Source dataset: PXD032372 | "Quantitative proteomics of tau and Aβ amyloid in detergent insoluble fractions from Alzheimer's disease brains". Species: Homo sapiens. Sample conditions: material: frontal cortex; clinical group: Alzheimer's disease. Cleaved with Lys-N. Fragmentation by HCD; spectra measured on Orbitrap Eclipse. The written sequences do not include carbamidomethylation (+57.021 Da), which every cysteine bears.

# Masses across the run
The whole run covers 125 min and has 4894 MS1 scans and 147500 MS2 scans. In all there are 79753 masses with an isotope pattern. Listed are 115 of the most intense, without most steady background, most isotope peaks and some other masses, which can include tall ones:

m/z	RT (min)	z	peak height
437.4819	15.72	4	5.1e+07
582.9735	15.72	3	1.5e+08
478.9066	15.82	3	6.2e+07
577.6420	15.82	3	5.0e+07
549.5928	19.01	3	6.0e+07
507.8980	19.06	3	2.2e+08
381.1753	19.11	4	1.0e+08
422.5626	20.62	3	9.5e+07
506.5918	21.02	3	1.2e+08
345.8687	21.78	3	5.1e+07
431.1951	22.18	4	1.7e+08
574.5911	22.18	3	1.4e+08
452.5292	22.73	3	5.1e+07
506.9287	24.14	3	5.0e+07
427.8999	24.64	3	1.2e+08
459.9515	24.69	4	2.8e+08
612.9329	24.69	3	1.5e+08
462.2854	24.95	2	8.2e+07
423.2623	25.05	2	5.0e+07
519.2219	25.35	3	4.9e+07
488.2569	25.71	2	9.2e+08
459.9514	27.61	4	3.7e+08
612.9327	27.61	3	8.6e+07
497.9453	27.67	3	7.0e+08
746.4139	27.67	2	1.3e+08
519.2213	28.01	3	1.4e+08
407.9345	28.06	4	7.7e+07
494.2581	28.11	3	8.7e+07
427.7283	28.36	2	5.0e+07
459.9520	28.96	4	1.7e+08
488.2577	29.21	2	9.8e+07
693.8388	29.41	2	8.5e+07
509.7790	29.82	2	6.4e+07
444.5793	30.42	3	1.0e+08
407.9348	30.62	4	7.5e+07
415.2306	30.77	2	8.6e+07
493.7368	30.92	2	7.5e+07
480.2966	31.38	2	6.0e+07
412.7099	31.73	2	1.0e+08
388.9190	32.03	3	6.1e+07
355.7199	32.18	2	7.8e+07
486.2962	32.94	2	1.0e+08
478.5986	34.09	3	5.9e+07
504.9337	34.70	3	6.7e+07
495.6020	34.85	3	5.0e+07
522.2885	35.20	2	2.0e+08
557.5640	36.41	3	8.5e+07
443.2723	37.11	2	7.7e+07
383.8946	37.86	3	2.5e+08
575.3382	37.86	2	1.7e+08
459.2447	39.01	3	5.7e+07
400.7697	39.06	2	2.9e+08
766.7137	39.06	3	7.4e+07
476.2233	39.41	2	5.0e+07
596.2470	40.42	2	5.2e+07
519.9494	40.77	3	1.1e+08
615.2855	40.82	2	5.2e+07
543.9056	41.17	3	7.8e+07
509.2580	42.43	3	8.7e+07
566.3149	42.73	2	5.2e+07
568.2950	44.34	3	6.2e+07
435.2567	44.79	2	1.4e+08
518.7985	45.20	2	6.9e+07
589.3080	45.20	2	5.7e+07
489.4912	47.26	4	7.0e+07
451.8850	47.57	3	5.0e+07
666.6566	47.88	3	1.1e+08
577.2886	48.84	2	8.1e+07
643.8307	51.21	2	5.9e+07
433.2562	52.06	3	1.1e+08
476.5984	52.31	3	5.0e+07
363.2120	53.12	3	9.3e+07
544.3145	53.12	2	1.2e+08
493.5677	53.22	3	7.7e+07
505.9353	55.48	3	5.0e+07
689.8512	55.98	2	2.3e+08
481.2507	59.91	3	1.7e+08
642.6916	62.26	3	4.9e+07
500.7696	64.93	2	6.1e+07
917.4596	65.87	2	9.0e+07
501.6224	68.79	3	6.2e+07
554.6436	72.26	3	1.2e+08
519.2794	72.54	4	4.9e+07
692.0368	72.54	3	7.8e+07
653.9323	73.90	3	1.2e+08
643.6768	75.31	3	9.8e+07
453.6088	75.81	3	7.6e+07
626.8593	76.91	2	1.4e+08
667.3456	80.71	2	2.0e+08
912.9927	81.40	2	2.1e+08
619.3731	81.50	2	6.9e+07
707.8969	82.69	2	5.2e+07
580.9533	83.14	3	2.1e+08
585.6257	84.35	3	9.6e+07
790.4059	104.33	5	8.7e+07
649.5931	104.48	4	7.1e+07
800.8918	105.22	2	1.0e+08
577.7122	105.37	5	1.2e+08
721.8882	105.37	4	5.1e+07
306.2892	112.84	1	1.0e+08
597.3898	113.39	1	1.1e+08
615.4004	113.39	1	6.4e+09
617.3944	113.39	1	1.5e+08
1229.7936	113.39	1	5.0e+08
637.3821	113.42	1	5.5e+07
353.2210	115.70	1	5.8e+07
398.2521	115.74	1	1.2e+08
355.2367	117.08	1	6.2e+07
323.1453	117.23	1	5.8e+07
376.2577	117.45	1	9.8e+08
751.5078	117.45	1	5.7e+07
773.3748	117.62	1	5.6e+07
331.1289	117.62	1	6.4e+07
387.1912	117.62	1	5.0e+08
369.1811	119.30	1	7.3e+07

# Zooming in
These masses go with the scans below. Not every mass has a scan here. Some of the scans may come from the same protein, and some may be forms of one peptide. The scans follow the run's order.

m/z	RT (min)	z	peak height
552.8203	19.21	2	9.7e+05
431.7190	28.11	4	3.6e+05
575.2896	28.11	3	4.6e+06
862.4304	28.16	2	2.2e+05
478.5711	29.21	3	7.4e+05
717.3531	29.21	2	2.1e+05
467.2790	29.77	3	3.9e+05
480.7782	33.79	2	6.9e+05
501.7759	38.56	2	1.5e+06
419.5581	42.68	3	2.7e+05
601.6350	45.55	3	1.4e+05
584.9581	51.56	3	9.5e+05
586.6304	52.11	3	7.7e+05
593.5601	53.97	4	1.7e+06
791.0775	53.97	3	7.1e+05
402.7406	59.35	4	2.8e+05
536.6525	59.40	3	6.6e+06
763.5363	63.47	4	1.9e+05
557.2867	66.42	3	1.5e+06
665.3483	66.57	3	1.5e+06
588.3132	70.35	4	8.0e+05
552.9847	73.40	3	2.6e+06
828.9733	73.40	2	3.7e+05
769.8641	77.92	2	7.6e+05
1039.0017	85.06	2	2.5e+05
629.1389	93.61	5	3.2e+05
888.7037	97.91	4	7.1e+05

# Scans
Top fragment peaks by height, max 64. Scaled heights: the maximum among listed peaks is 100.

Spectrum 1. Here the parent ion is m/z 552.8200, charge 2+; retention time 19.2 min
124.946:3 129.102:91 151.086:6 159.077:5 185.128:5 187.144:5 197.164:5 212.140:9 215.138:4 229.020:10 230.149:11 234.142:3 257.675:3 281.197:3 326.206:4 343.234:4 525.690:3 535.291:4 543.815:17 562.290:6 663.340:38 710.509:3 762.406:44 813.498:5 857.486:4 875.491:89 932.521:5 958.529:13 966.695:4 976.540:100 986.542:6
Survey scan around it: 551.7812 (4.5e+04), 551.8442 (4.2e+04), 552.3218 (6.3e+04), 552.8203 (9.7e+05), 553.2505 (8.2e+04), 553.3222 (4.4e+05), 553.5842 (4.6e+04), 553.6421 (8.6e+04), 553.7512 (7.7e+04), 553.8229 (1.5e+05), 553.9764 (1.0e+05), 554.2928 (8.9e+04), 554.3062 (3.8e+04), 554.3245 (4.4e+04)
Peaks accounted for: y5 562.290, y6 663.340, y7 762.406, y8 875.491, y9 976.540, b2 230.149, b3 343.234, y2-H2O 159.077, y8-H2O 857.486, y9-H2O 958.529, b2-H2O 212.140, b3-NH3 326.206, parent-H2O(2+) 543.815, internal TL-CO 187.144, internal TL 215.138
Rank 1: KTLVTRTQGT (confidence 0.99)

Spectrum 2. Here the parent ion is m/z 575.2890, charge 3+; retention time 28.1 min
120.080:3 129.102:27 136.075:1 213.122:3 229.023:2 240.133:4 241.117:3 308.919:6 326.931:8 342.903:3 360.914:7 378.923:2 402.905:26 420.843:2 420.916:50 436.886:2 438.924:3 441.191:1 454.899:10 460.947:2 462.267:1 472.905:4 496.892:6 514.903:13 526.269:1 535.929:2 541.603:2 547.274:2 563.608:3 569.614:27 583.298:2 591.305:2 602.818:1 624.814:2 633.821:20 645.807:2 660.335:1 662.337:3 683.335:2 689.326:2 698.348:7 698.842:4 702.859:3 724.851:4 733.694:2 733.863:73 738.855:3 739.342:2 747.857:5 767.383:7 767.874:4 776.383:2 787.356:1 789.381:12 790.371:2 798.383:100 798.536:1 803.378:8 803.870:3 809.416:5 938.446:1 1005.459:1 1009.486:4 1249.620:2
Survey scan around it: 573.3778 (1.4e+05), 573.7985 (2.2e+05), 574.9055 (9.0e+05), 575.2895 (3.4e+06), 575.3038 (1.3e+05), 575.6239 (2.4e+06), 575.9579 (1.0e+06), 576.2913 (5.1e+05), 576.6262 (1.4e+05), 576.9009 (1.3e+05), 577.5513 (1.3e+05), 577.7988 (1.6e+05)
Peaks accounted for: y4 462.267, y5 591.305, y6 662.337, y7 809.416, y8 938.446, y9 1009.486, y10(2+) 583.298, y11(2+) 633.821, y12(2+) 698.348, y13(2+) 733.863, y14(2+) 798.383, y11-NH3 1249.620, y11-H2O(2+) 624.814, y12-H2O(2+) 689.326, y13-H2O(2+) 724.851, y14-H2O(2+) 789.381, b2-H2O 240.133, b2-NH3 241.117, b4-NH3 441.191, parent-NH3(3+) 569.614, imm F 120.080
Rank 1: KEAETRAEFAERSVT (confidence 0.99)

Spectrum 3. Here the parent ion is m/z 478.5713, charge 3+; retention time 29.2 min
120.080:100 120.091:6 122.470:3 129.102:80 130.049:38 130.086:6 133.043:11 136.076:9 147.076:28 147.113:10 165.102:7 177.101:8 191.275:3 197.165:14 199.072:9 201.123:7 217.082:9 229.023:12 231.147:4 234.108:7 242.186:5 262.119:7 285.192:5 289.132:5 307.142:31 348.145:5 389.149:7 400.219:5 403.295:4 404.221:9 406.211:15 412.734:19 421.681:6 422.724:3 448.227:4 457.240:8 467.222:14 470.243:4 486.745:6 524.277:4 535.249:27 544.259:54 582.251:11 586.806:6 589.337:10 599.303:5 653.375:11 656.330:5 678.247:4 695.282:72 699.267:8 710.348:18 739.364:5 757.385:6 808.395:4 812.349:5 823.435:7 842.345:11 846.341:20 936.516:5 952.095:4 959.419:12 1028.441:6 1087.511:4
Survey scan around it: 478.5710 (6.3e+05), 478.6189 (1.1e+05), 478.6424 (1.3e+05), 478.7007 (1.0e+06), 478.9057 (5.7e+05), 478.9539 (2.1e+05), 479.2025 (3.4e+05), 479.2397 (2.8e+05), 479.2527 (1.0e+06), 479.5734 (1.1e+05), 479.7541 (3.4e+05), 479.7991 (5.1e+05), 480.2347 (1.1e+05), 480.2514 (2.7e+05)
Peaks accounted for: y1 147.076, y2 234.108, b2 242.186, b8(2+) 422.724, b9(2+) 486.745, b10 1087.511, b10(2+) 544.259, y1-NH3 130.049, y2-NH3 217.082, b10-H2O(2+) 535.249, imm F 120.080
Rank 1: KIFSGSSHQDLSQ (confidence 0.99)
Likely also present: KKLQLIKDYRE (3+, m/z 478.62): y3 467.222, y4 582.251, y5 710.348, y7 936.516

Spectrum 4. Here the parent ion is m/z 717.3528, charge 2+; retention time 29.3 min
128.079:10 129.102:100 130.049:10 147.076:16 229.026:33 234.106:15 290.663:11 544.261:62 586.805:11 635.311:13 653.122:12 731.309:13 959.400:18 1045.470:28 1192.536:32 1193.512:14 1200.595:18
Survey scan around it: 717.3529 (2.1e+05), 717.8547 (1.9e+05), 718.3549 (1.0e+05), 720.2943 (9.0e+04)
The same neutral mass as scan 3, in a different charge state and at about the same time. Shared peaks include scan 3's b10(2+), y1 and y2.
Peaks accounted for: y1 147.076, y2 234.106, y10 1045.470, y11 1192.536, b10(2+) 544.261, b11 1200.595, y1-NH3 130.049, b12-H2O(2+) 635.311
Rank 1: KIFSGSSHQDLSQ (confidence 0.90)

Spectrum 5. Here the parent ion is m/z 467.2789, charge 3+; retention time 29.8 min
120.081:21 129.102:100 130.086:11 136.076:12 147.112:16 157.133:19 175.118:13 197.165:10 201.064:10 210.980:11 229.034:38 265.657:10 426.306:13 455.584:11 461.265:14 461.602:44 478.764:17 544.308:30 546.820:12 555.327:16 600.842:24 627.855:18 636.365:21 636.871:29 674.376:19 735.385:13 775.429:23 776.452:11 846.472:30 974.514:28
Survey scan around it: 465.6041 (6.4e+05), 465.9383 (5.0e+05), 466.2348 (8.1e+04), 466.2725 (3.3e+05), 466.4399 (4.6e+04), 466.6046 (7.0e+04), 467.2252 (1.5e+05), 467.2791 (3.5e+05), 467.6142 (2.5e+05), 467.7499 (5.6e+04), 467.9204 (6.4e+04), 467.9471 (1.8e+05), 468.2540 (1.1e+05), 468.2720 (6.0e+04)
Peaks accounted for: y1 147.112, y5 674.376, y6 775.429, y7 846.472, y8 974.514, y9(2+) 544.308, y10(2+) 600.842, y11(2+) 636.365, b4 426.306, y1-H2O 129.102, y1-NH3 130.086, y8-H2O(2+) 478.764, y11-NH3(2+) 627.855, parent-NH3(3+) 461.602, y11(2+)+i 636.871
Rank 1: KAILQATLREEK (confidence 0.99)

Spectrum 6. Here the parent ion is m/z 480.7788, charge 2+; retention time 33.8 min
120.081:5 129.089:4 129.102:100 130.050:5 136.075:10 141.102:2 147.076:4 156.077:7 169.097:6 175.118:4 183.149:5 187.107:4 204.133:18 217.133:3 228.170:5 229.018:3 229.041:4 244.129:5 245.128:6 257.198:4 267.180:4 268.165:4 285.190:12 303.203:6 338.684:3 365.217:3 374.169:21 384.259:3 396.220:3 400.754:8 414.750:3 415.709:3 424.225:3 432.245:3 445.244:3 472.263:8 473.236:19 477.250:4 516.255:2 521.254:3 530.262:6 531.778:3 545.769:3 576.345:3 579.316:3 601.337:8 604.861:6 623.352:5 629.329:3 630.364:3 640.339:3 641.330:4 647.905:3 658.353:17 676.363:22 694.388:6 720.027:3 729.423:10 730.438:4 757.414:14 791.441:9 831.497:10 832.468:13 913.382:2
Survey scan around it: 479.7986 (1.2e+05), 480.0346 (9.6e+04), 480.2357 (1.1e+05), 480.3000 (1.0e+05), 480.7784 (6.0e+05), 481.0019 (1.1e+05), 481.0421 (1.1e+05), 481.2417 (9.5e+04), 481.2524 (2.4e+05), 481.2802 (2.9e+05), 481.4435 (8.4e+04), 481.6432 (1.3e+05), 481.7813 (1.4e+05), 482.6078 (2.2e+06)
Peaks accounted for: y2 204.133, y3 303.203, y4 432.245, y5 579.316, y6 676.363, y6(2+) 338.684, y8 832.468, b3 285.190, b6 658.353, b7 757.414, y2-NH3 187.107, b2-NH3 169.097, b3-H2O 267.180, b3-NH3 268.165, b4-NH3 365.217, b6-H2O 640.339, b6-NH3 641.330, a3 257.198, a7 729.423, parent-NH3(2+) 472.263, internal PFE 374.169, internal VPFE 473.236, imm F 120.081
Rank 1: KGVPFEVKG (confidence 0.99)

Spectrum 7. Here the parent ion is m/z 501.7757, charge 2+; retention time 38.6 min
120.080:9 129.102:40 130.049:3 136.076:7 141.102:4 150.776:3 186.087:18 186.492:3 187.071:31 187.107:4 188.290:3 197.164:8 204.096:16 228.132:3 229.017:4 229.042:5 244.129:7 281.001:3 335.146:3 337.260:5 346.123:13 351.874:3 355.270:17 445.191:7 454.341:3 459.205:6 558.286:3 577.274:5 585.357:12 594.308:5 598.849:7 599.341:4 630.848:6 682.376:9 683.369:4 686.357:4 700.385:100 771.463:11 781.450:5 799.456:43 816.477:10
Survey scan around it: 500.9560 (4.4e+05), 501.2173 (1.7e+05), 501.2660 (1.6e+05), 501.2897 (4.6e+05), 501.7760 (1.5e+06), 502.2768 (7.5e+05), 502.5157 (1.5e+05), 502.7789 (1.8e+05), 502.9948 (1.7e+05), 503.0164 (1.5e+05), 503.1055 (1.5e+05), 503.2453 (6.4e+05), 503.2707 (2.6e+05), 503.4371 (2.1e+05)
Peaks accounted for: y2 204.096, b3 355.270, b5 585.357, b6 700.385, b7 799.456, y2-H2O 186.087, y2-NH3 187.071, b3-H2O 337.260, b6-H2O 682.376, b6-NH3 683.369, b7-H2O 781.450, a7 771.463, internal VQ 228.132, internal TED 346.123, internal TEDV 445.191, internal ITED 459.205
Rank 1: KLITEDVQG (confidence 0.99)

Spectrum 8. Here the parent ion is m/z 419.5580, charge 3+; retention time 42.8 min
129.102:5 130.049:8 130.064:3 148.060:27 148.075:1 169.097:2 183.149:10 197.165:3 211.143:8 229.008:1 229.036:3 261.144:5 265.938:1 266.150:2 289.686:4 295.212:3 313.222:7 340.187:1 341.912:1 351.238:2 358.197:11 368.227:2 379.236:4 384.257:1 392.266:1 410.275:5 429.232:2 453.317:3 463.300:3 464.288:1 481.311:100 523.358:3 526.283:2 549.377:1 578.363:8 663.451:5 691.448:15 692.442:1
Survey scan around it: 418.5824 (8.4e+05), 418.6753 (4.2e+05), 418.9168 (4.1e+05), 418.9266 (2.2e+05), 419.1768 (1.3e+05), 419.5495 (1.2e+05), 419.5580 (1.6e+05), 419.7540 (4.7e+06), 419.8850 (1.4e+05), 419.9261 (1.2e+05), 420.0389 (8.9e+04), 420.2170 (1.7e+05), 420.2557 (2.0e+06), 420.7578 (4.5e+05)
Peaks accounted for: y1 148.060, b3 313.222, b4 410.275, b5 523.358, y1-H2O 130.049, b3-H2O 295.212, b4-H2O 392.266
Rank 1: KALPIQSFSHE (confidence 0.90)

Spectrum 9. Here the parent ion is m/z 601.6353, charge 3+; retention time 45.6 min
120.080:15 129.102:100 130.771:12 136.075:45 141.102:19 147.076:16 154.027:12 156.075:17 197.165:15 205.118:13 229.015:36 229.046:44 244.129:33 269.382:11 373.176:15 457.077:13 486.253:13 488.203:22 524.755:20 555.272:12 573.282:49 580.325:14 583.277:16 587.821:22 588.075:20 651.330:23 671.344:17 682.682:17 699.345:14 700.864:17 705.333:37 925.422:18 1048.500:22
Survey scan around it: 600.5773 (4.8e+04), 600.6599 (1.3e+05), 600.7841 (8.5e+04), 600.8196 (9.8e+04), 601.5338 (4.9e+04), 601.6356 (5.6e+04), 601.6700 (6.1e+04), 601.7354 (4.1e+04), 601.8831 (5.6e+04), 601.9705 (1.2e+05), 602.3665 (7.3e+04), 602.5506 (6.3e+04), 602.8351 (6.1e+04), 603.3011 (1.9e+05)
Peaks accounted for: y2 205.118, b9 1048.500, b9(2+) 524.755, b10(2+) 573.282, b12(2+) 671.344, imm Y 136.075
Rank 1: KVERADGYEPPVQESV (confidence 0.90)

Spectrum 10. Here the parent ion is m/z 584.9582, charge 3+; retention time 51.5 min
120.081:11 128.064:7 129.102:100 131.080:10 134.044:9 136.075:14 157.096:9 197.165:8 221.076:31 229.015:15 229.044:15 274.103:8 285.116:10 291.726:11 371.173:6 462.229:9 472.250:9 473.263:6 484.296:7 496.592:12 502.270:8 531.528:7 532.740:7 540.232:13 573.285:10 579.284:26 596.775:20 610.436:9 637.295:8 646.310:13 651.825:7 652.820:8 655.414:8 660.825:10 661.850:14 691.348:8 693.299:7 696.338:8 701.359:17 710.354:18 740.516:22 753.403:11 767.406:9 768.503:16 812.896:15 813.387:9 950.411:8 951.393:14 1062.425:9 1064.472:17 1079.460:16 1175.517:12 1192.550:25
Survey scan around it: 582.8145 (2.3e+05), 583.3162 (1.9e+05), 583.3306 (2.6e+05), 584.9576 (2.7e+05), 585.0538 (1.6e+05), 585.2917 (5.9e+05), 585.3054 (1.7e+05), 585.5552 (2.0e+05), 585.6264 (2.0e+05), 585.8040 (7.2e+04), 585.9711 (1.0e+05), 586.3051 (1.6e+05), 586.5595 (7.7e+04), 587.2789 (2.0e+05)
Peaks accounted for: y1 134.044, y2 221.076, y13(2+) 812.896, b7 950.411, b8 1079.460, b8(2+) 540.232, b9 1192.550, b9(2+) 596.775, b10(2+) 660.825, b11(2+) 710.354, b8-NH3 1062.425, b9-NH3 1175.517, b10-H2O(2+) 651.825, b11-H2O(2+) 701.359, parent-NH3(3+) 579.284, imm Y 136.075
Rank 1: KEDRYEEEIKVLSD (confidence 0.99)

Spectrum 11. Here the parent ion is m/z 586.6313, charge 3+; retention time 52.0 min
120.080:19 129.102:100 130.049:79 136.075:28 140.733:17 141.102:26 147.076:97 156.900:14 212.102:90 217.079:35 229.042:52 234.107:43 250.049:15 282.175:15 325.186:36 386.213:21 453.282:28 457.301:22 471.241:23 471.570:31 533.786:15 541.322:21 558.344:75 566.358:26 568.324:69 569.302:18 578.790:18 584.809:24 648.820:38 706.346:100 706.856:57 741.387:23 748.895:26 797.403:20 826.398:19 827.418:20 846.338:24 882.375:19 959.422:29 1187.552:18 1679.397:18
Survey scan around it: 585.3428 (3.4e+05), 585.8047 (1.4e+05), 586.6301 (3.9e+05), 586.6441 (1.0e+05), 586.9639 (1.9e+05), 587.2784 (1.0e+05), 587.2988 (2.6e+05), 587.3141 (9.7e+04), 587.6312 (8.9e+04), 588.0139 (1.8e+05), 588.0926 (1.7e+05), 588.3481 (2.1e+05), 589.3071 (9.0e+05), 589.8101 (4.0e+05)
Compared with scan 3, this peptide measures about 324.18 Da heavier. Recurring here: scan 3's y1 and y2. Shifted by that mass, divided by the ion's charge: scan 3's b2 to 566.358 (b5 here), b8(2+) to 584.809 (b11(2+) here), b10(2+) to 706.346 (b13(2+) here).
Peaks accounted for: y1 147.076, y2 234.107, b2 212.102, b3 325.186, b4 453.282, b5 566.358, b11(2+) 584.809, b13(2+) 706.346, y1-NH3 130.049, y2-NH3 217.079, b15-H2O(2+) 797.403, imm F 120.080
Rank 1: PNIKIFSGSSHQDLSQ (confidence 0.99)

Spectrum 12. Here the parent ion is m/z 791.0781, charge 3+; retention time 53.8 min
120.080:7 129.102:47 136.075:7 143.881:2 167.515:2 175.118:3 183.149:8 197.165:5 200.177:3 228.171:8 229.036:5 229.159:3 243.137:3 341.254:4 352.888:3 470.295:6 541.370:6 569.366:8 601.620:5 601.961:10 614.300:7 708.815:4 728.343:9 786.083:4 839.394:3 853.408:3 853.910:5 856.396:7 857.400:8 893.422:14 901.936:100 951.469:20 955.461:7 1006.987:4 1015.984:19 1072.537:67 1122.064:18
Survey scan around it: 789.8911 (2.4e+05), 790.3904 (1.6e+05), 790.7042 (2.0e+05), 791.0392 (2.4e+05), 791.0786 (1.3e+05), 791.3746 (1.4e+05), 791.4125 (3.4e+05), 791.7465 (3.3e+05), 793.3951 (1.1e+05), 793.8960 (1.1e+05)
Peaks accounted for: y1 175.118, y14(2+) 853.408, y15(2+) 901.936, y16(2+) 951.469, y17(2+) 1015.984, y18(2+) 1072.537, y19(2+) 1122.064, b2 228.171, b3 341.254, b4 470.295, b5 569.366, y15-NH3(2+) 893.422, y17-H2O(2+) 1006.987, a2 200.177, a5 541.370, imm Y 136.075, y14(2+)+i 853.910
Rank 1: KVLEVPPVVYSRQEQEEEGR (confidence 0.90)

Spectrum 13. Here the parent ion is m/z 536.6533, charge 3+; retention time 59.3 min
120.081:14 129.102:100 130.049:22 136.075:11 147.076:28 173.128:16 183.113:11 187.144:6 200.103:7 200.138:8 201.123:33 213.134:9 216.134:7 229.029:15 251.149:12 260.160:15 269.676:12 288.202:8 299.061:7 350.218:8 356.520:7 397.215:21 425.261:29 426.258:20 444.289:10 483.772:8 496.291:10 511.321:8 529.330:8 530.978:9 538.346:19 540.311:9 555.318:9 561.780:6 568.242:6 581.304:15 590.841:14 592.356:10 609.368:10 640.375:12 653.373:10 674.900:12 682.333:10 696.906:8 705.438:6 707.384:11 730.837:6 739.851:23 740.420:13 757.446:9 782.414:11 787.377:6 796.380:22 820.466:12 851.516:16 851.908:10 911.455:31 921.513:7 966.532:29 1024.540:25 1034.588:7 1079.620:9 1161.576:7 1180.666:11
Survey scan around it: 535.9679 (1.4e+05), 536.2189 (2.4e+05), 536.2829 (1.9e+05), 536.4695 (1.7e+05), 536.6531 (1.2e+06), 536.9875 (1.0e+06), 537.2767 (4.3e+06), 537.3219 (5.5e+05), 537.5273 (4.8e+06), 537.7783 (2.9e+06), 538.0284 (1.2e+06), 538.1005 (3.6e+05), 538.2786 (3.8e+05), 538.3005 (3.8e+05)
Peaks accounted for: y1 147.076, y2 260.160, y3 397.215, y4 496.291, y5 609.368, y8 851.516, y8(2+) 426.258, y9 966.532, y9(2+) 483.772, y10 1079.620, y10(2+) 540.311, y11 1180.666, y11(2+) 590.841, y12(2+) 640.375, y13(2+) 696.906, y14(2+) 740.420, b2 216.134, b5 529.330, b7 757.446, b13(2+) 674.900, y1-NH3 130.049, y5-NH3 592.356, b5-H2O 511.321, parent-NH3(3+) 530.978, internal LVH 350.218
Rank 1: KSIVTLDGGKLVHLQ (confidence 0.99)
Likely also present: KAQVQLDSDHLEEDIHRL (4+, m/z 537.28): b2 200.138, y2 288.202, y3 425.261, y4 538.346, y5 653.373, y6 782.414, y7 911.455, y8 1024.540

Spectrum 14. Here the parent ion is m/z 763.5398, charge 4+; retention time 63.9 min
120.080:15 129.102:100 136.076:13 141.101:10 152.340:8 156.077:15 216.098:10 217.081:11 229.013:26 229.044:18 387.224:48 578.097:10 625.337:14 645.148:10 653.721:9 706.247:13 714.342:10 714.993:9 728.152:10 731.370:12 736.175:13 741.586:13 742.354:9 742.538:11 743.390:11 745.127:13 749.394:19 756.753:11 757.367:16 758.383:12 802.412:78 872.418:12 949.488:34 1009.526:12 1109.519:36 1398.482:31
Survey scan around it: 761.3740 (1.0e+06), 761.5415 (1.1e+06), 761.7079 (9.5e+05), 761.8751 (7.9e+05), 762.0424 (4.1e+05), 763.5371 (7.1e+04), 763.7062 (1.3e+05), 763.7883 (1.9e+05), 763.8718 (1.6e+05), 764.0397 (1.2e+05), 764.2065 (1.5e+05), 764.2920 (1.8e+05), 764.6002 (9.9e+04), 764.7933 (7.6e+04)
Peaks accounted for: none
Rank 1: unassigned

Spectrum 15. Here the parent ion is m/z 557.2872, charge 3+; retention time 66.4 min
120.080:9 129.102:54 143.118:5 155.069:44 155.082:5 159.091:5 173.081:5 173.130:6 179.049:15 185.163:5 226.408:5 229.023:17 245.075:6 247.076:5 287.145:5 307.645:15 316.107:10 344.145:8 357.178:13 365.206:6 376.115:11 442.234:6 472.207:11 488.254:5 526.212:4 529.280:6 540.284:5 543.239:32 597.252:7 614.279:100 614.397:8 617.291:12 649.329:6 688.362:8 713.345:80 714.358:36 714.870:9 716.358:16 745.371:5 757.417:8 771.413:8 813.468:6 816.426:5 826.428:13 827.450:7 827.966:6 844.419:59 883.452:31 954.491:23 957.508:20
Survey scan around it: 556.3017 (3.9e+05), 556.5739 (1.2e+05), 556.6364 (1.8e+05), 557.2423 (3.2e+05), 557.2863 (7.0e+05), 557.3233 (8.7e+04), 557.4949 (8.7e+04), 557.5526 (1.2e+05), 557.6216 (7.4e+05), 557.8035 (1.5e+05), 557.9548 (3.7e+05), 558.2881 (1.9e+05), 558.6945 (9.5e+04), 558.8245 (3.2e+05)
Peaks accounted for: y1 179.049, y2 316.107, y3 472.207, y4 543.239, y5 614.279, y5(2+) 307.645, y6 713.345, y6(2+) 357.178, y7 826.428, y8 883.452, y8(2+) 442.234, y9 954.491, y12(2+) 649.329, b4 488.254, b5 617.291, b6 716.358, b8 844.419, b9 957.508, y4-NH3 526.212, y5-NH3 597.252, a8 816.426, internal DE 245.075, internal MD 247.076, internal DEV 344.145, internal ARH 365.206, internal MDE 376.115
Rank 1: KLMDEVAGIVAARHC (confidence 0.99)

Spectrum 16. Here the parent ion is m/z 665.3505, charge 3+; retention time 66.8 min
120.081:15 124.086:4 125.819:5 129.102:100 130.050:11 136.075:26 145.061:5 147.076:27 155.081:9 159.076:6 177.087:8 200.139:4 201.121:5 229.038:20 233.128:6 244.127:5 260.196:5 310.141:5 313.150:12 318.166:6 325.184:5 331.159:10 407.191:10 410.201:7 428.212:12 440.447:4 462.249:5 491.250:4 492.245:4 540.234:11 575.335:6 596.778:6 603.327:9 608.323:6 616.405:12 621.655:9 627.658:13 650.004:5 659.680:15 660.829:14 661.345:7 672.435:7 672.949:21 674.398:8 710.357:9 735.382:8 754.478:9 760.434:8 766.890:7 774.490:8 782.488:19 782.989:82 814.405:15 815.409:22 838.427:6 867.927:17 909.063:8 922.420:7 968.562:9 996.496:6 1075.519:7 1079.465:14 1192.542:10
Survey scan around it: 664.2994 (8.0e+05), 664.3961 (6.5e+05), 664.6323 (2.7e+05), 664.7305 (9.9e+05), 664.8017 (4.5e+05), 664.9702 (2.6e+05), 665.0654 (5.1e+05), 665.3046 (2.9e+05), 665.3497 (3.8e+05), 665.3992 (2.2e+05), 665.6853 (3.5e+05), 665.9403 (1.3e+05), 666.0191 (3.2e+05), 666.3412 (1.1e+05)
Relative to scan 10, the neutral mass is about 241.18 Da heavier. Recurring here: scan 10's b8, b8(2+), b9, b9(2+), b10(2+) and b11(2+). Shifted by that mass: scan 10's y2 to 462.249 (y4 here).
Peaks accounted for: y2 260.196, y4 462.249, y5 575.335, y6 674.398, b8 1079.465, b8(2+) 540.234, b9 1192.542, b9(2+) 596.778, b10(2+) 660.829, b11(2+) 710.357, b12(2+) 766.890, b14(2+) 867.927, parent-NH3(3+) 659.680, internal SDK-H2O 313.150, internal SDK 331.159, imm Y 136.075
Rank 1: KEDRYEEEIKVLSDKL (confidence 0.90)

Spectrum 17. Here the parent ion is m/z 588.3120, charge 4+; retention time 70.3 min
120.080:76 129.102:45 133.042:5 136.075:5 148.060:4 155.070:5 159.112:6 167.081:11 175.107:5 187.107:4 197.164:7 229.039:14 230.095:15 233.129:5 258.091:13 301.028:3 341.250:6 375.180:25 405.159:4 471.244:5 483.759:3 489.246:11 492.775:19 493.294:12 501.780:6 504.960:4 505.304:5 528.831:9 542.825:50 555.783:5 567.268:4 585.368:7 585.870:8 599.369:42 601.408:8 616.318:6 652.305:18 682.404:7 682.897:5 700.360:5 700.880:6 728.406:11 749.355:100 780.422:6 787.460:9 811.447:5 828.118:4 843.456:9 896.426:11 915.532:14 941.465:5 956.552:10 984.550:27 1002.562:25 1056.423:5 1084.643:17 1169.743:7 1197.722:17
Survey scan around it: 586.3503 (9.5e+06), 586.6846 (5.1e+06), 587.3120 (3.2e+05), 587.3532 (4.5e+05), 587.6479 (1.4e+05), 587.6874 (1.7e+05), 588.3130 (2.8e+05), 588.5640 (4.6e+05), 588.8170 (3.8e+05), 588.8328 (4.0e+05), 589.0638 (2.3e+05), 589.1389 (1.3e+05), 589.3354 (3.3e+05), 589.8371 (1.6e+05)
Peaks accounted for: y4 489.246, y5 652.305, y6 749.355, y6(2+) 375.180, y7 896.426, b10(2+) 493.294, b11 1084.643, b11(2+) 542.825, b12 1197.722, b12(2+) 599.369, internal PC-CO 230.095, internal PC 258.091, internal PCF 405.159, internal PYARQ 616.318, imm F 120.080, imm C(cam) 133.042, imm Y 136.075
Rank 1: KIASASRVTAVIPCFPYARQD (confidence 0.90)

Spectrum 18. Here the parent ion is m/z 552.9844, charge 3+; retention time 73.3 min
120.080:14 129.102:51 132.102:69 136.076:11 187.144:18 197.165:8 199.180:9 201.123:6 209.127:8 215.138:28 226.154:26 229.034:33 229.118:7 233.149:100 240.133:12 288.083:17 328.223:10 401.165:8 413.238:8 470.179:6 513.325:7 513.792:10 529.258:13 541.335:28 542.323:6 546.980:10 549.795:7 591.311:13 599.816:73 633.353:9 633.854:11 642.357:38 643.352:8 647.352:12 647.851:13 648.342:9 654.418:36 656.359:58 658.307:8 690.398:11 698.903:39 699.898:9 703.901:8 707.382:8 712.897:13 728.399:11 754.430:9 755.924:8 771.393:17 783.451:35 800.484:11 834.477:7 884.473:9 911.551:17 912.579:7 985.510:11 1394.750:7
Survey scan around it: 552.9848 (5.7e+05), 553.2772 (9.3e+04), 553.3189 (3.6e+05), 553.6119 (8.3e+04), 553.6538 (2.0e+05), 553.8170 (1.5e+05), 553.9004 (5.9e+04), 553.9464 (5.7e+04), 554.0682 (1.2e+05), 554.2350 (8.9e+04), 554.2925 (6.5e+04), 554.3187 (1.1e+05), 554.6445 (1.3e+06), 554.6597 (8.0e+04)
Peaks accounted for: y1 132.102, y2 233.149, b2 226.154, b5 541.335, b6 654.418, b7 783.451, b8 911.551, b9(2+) 513.792, b11(2+) 599.816, b12(2+) 656.359, b13(2+) 712.897, y2-H2O 215.138, y3-H2O 328.223, y9-H2O 985.510, y14-H2O(2+) 755.924, b2-NH3 209.127, b12-H2O(2+) 647.352, b12-NH3(2+) 647.851, b13-H2O(2+) 703.901, parent-H2O(3+) 546.980, internal DI-CO 201.123, internal DI 229.118, internal N(deam)GD 288.083, internal N(deam)GDI 401.165, internal PTTI 413.238
Rank 1: KPTTIIEKN(deam)GDILTL (confidence 0.98)

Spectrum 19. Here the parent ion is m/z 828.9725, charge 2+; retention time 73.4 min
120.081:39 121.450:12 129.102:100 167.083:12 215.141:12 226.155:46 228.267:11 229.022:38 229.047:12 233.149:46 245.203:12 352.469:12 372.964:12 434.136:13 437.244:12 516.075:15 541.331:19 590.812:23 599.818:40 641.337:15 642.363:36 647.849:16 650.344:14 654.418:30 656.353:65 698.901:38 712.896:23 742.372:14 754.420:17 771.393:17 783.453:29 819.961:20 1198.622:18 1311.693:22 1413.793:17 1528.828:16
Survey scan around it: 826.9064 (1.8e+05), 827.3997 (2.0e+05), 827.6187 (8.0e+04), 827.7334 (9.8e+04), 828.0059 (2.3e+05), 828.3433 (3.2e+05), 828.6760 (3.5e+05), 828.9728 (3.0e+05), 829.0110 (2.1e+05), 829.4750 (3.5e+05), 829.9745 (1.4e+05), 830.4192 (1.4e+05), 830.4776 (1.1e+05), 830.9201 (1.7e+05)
The same neutral mass as scan 18, in a different charge state and at about the same time. Recurring here: that scan's b2, b5, b6, b7, b11(2+), b12(2+), b13(2+) and y2.
Peaks accounted for: y2 233.149, y14 1528.828, b2 226.155, b5 541.331, b6 654.418, b7 783.453, b11 1198.622, b11(2+) 599.818, b12 1311.693, b12(2+) 656.353, b13(2+) 712.896, y2-H2O 215.141, y13-H2O 1413.793, b11-H2O(2+) 590.812, b12-NH3(2+) 647.849, b14-H2O(2+) 754.420, parent-H2O(2+) 819.961
Rank 1: KPTTIIEKN(deam)GDILTL (confidence 0.95)

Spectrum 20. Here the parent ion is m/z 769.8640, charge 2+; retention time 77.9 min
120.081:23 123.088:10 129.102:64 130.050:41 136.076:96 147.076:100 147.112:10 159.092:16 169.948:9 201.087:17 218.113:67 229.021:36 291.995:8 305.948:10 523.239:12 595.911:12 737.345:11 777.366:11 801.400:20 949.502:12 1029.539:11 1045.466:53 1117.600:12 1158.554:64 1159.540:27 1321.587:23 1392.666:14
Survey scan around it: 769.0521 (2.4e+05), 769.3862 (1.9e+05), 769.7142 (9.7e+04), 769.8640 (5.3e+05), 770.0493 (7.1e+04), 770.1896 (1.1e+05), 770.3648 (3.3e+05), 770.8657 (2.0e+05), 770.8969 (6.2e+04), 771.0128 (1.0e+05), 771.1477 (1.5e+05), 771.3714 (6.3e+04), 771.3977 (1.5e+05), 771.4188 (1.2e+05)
Peaks accounted for: y1 147.076, y2 218.113, b7 801.400, b9 1045.466, b9(2+) 523.239, b10 1158.554, b12 1392.666, y1-NH3 130.050, y2-NH3 201.087, imm Y 136.076
Rank 1: KSIDDLEDELYAQ (confidence 0.90)

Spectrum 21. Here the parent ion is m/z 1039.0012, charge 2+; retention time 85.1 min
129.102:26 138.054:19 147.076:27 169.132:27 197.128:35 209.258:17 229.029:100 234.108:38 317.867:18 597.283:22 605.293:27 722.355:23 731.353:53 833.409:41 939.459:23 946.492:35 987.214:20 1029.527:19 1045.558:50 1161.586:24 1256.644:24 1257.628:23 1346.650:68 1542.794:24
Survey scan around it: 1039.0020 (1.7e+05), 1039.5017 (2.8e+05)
Peaks accounted for: y1 147.076, y2 234.108, y7 731.353, b5 605.293, b7 833.409, b8 946.492, b9 1045.558, b12 1346.650, b13(2+) 722.355, internal PV-CO 169.132, internal PV 197.128
Rank 1: KSM(ox)EIEVLVDADPVVDSSQ (confidence 0.99)

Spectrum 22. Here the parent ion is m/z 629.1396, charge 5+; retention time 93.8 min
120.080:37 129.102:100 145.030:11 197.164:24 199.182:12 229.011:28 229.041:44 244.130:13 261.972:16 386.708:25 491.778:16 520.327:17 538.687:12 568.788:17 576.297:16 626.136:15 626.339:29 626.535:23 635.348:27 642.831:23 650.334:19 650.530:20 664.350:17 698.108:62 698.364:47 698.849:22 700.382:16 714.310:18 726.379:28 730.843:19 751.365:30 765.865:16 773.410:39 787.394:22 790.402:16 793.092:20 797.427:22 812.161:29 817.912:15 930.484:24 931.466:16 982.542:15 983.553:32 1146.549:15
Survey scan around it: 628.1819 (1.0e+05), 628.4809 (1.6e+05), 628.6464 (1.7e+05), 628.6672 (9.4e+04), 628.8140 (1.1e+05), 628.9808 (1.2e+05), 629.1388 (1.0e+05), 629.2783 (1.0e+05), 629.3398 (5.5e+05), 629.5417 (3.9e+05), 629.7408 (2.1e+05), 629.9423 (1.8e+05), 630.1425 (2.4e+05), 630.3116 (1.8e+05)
Peaks accounted for: y4 520.327, y5 635.348, y6(2+) 386.708, y8 982.542, y8(2+) 491.778, y19(3+) 773.410, y11-H2O(2+) 664.350, imm F 120.080
Rank 1: KLIPDSIGKDIEKACQSIYPLHDVFVR (confidence 0.60)

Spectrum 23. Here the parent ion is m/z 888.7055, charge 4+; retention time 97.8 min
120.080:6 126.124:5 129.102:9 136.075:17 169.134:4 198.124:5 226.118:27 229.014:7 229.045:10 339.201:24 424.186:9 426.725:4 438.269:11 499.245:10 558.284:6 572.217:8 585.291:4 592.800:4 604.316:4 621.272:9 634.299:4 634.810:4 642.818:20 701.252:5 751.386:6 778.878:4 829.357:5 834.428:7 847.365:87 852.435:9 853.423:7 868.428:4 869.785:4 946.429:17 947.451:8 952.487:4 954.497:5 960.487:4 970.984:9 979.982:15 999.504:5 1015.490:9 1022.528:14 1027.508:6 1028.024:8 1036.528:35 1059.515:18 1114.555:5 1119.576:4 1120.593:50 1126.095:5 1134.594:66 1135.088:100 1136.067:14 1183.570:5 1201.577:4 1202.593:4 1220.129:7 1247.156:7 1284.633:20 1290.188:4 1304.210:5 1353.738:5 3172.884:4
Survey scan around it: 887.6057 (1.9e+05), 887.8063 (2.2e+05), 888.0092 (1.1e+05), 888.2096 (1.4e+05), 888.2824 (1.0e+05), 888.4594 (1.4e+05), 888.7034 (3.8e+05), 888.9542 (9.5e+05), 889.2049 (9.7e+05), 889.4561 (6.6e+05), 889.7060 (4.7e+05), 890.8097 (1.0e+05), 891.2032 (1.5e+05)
Peaks accounted for: y5 621.272, y7 847.365, y7(2+) 424.186, y8 946.429, y9 1059.515, y11 1284.633, y11(2+) 642.818, y20(2+) 1119.576, b6 604.316, b7 751.386, b8 852.435, b8(2+) 426.725, b9 1015.490, b10 1114.555, b11 1201.577, b18(2+) 979.982, b19(2+) 1036.528, b21(2+) 1134.594, b23(2+) 1247.156, y1-H2O 129.102, y7-H2O 829.357, y10-H2O(2+) 585.291, y11-NH3(2+) 634.299, b8-H2O 834.428, b9-H2O(2+) 499.245, b11-H2O 1183.570, b11-NH3(2+) 592.800, b18-H2O(2+) 970.984, b19-H2O(2+) 1027.508, b19-NH3(2+) 1028.024, b21-NH3(2+) 1126.095, internal PQ-CO 198.124, internal PQ 226.118, internal PQL 339.201, internal VPQL 438.269, internal PETED 572.217, imm F 120.080, imm Y 136.075, b21(2+)+i 1135.088
Rank 1: RAASAFFTYVSLSQEGRSLPVPQLVPETEDEK (confidence 0.90)

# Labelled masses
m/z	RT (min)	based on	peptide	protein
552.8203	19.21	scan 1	KTLVTRTQGT	RPS3A
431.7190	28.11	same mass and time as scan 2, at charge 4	KEAETRAEFAERSVT	TPM1
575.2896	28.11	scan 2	KEAETRAEFAERSVT	TPM1
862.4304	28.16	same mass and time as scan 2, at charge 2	KEAETRAEFAERSVT	TPM1
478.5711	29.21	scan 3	KIFSGSSHQDLSQ	PRPS1 (or a close relative)
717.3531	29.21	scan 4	KIFSGSSHQDLSQ	PRPS1 (or a close relative)
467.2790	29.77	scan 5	KAILQATLREEK	AIMP1
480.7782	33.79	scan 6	KGVPFEVKG	AIMP1
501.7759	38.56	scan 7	KLITEDVQG	RPS3A
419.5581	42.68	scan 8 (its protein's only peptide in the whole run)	KALPIQSFSHE	LRGUK (rests on one peptide)
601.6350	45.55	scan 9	KVERADGYEPPVQESV	RPS3A
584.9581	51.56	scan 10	KEDRYEEEIKVLSD	TPM1
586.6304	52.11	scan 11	PNIKIFSGSSHQDLSQ	PRPS1 (or a close relative)
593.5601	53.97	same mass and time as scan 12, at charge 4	KVLEVPPVVYSRQEQEEEGR	ACOT7
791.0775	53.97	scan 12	KVLEVPPVVYSRQEQEEEGR	ACOT7
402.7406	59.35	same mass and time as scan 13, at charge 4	KSIVTLDGGKLVHLQ	FABP3
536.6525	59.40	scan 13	KSIVTLDGGKLVHLQ	FABP3
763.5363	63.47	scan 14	not assigned	-
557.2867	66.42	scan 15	KLMDEVAGIVAARHC	ACOT7
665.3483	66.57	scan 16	KEDRYEEEIKVLSDKL	TPM1
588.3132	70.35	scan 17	KIASASRVTAVIPCFPYARQD	PRPS1 (or a close relative)
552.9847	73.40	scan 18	KPTTIIEKN(deam)GDILTL	FABP3
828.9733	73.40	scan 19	KPTTIIEKN(deam)GDILTL	FABP3
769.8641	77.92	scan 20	KSIDDLEDELYAQ	TPM1
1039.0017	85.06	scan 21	KSM(ox)EIEVLVDADPVVDSSQ	ACOT7
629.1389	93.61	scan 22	KLIPDSIGKDIEKACQSIYPLHDVFVR (uncertain)	RPS3A, if the peptide is right
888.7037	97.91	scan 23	RAASAFFTYVSLSQEGRSLPVPQLVPETEDEK	ACOT7

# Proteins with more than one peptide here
- Scans 1, 7 and 9: 3 peptides of Small ribosomal subunit protein eS1 (RPS3A, P61247). These scans cover residues 46-55, 85-93 and 249-264 of its 264 residues. Scan 22 may belong here too.
- Scans 2, 10, 16 and 20: 4 peptides of Tropomyosin alpha-1 chain (TPM1, P09493). These scans cover residues 217-247 and 251-263 of its 284 residues.
- Scans 3, 4, 11 and 17: 3 peptides of Ribose-phosphate pyrophosphokinase 1 (PRPS1, P60891). These scans cover residues 2-17 and 78-98 of its 318 residues. Each could also come from a close relative.
- Scans 5 and 6: 2 peptides of Aminoacyl tRNA synthase complex-interacting multifunctional protein 1 (AIMP1, Q12904). These scans cover residues 35-46 and 289-297 of its 312 residues.
- Scans 12, 15, 21 and 23: 4 peptides of Cytosolic acyl coenzyme A thioester hydrolase (ACOT7, O00154). These scans cover residues 172-191, 252-266, 302-320 and 324-355 of its 380 residues.
- Scans 13, 18 and 19: 2 peptides of Fatty acid-binding protein, heart (FABP3, P05413). These scans cover residues 38-52 and 82-96 of its 133 residues.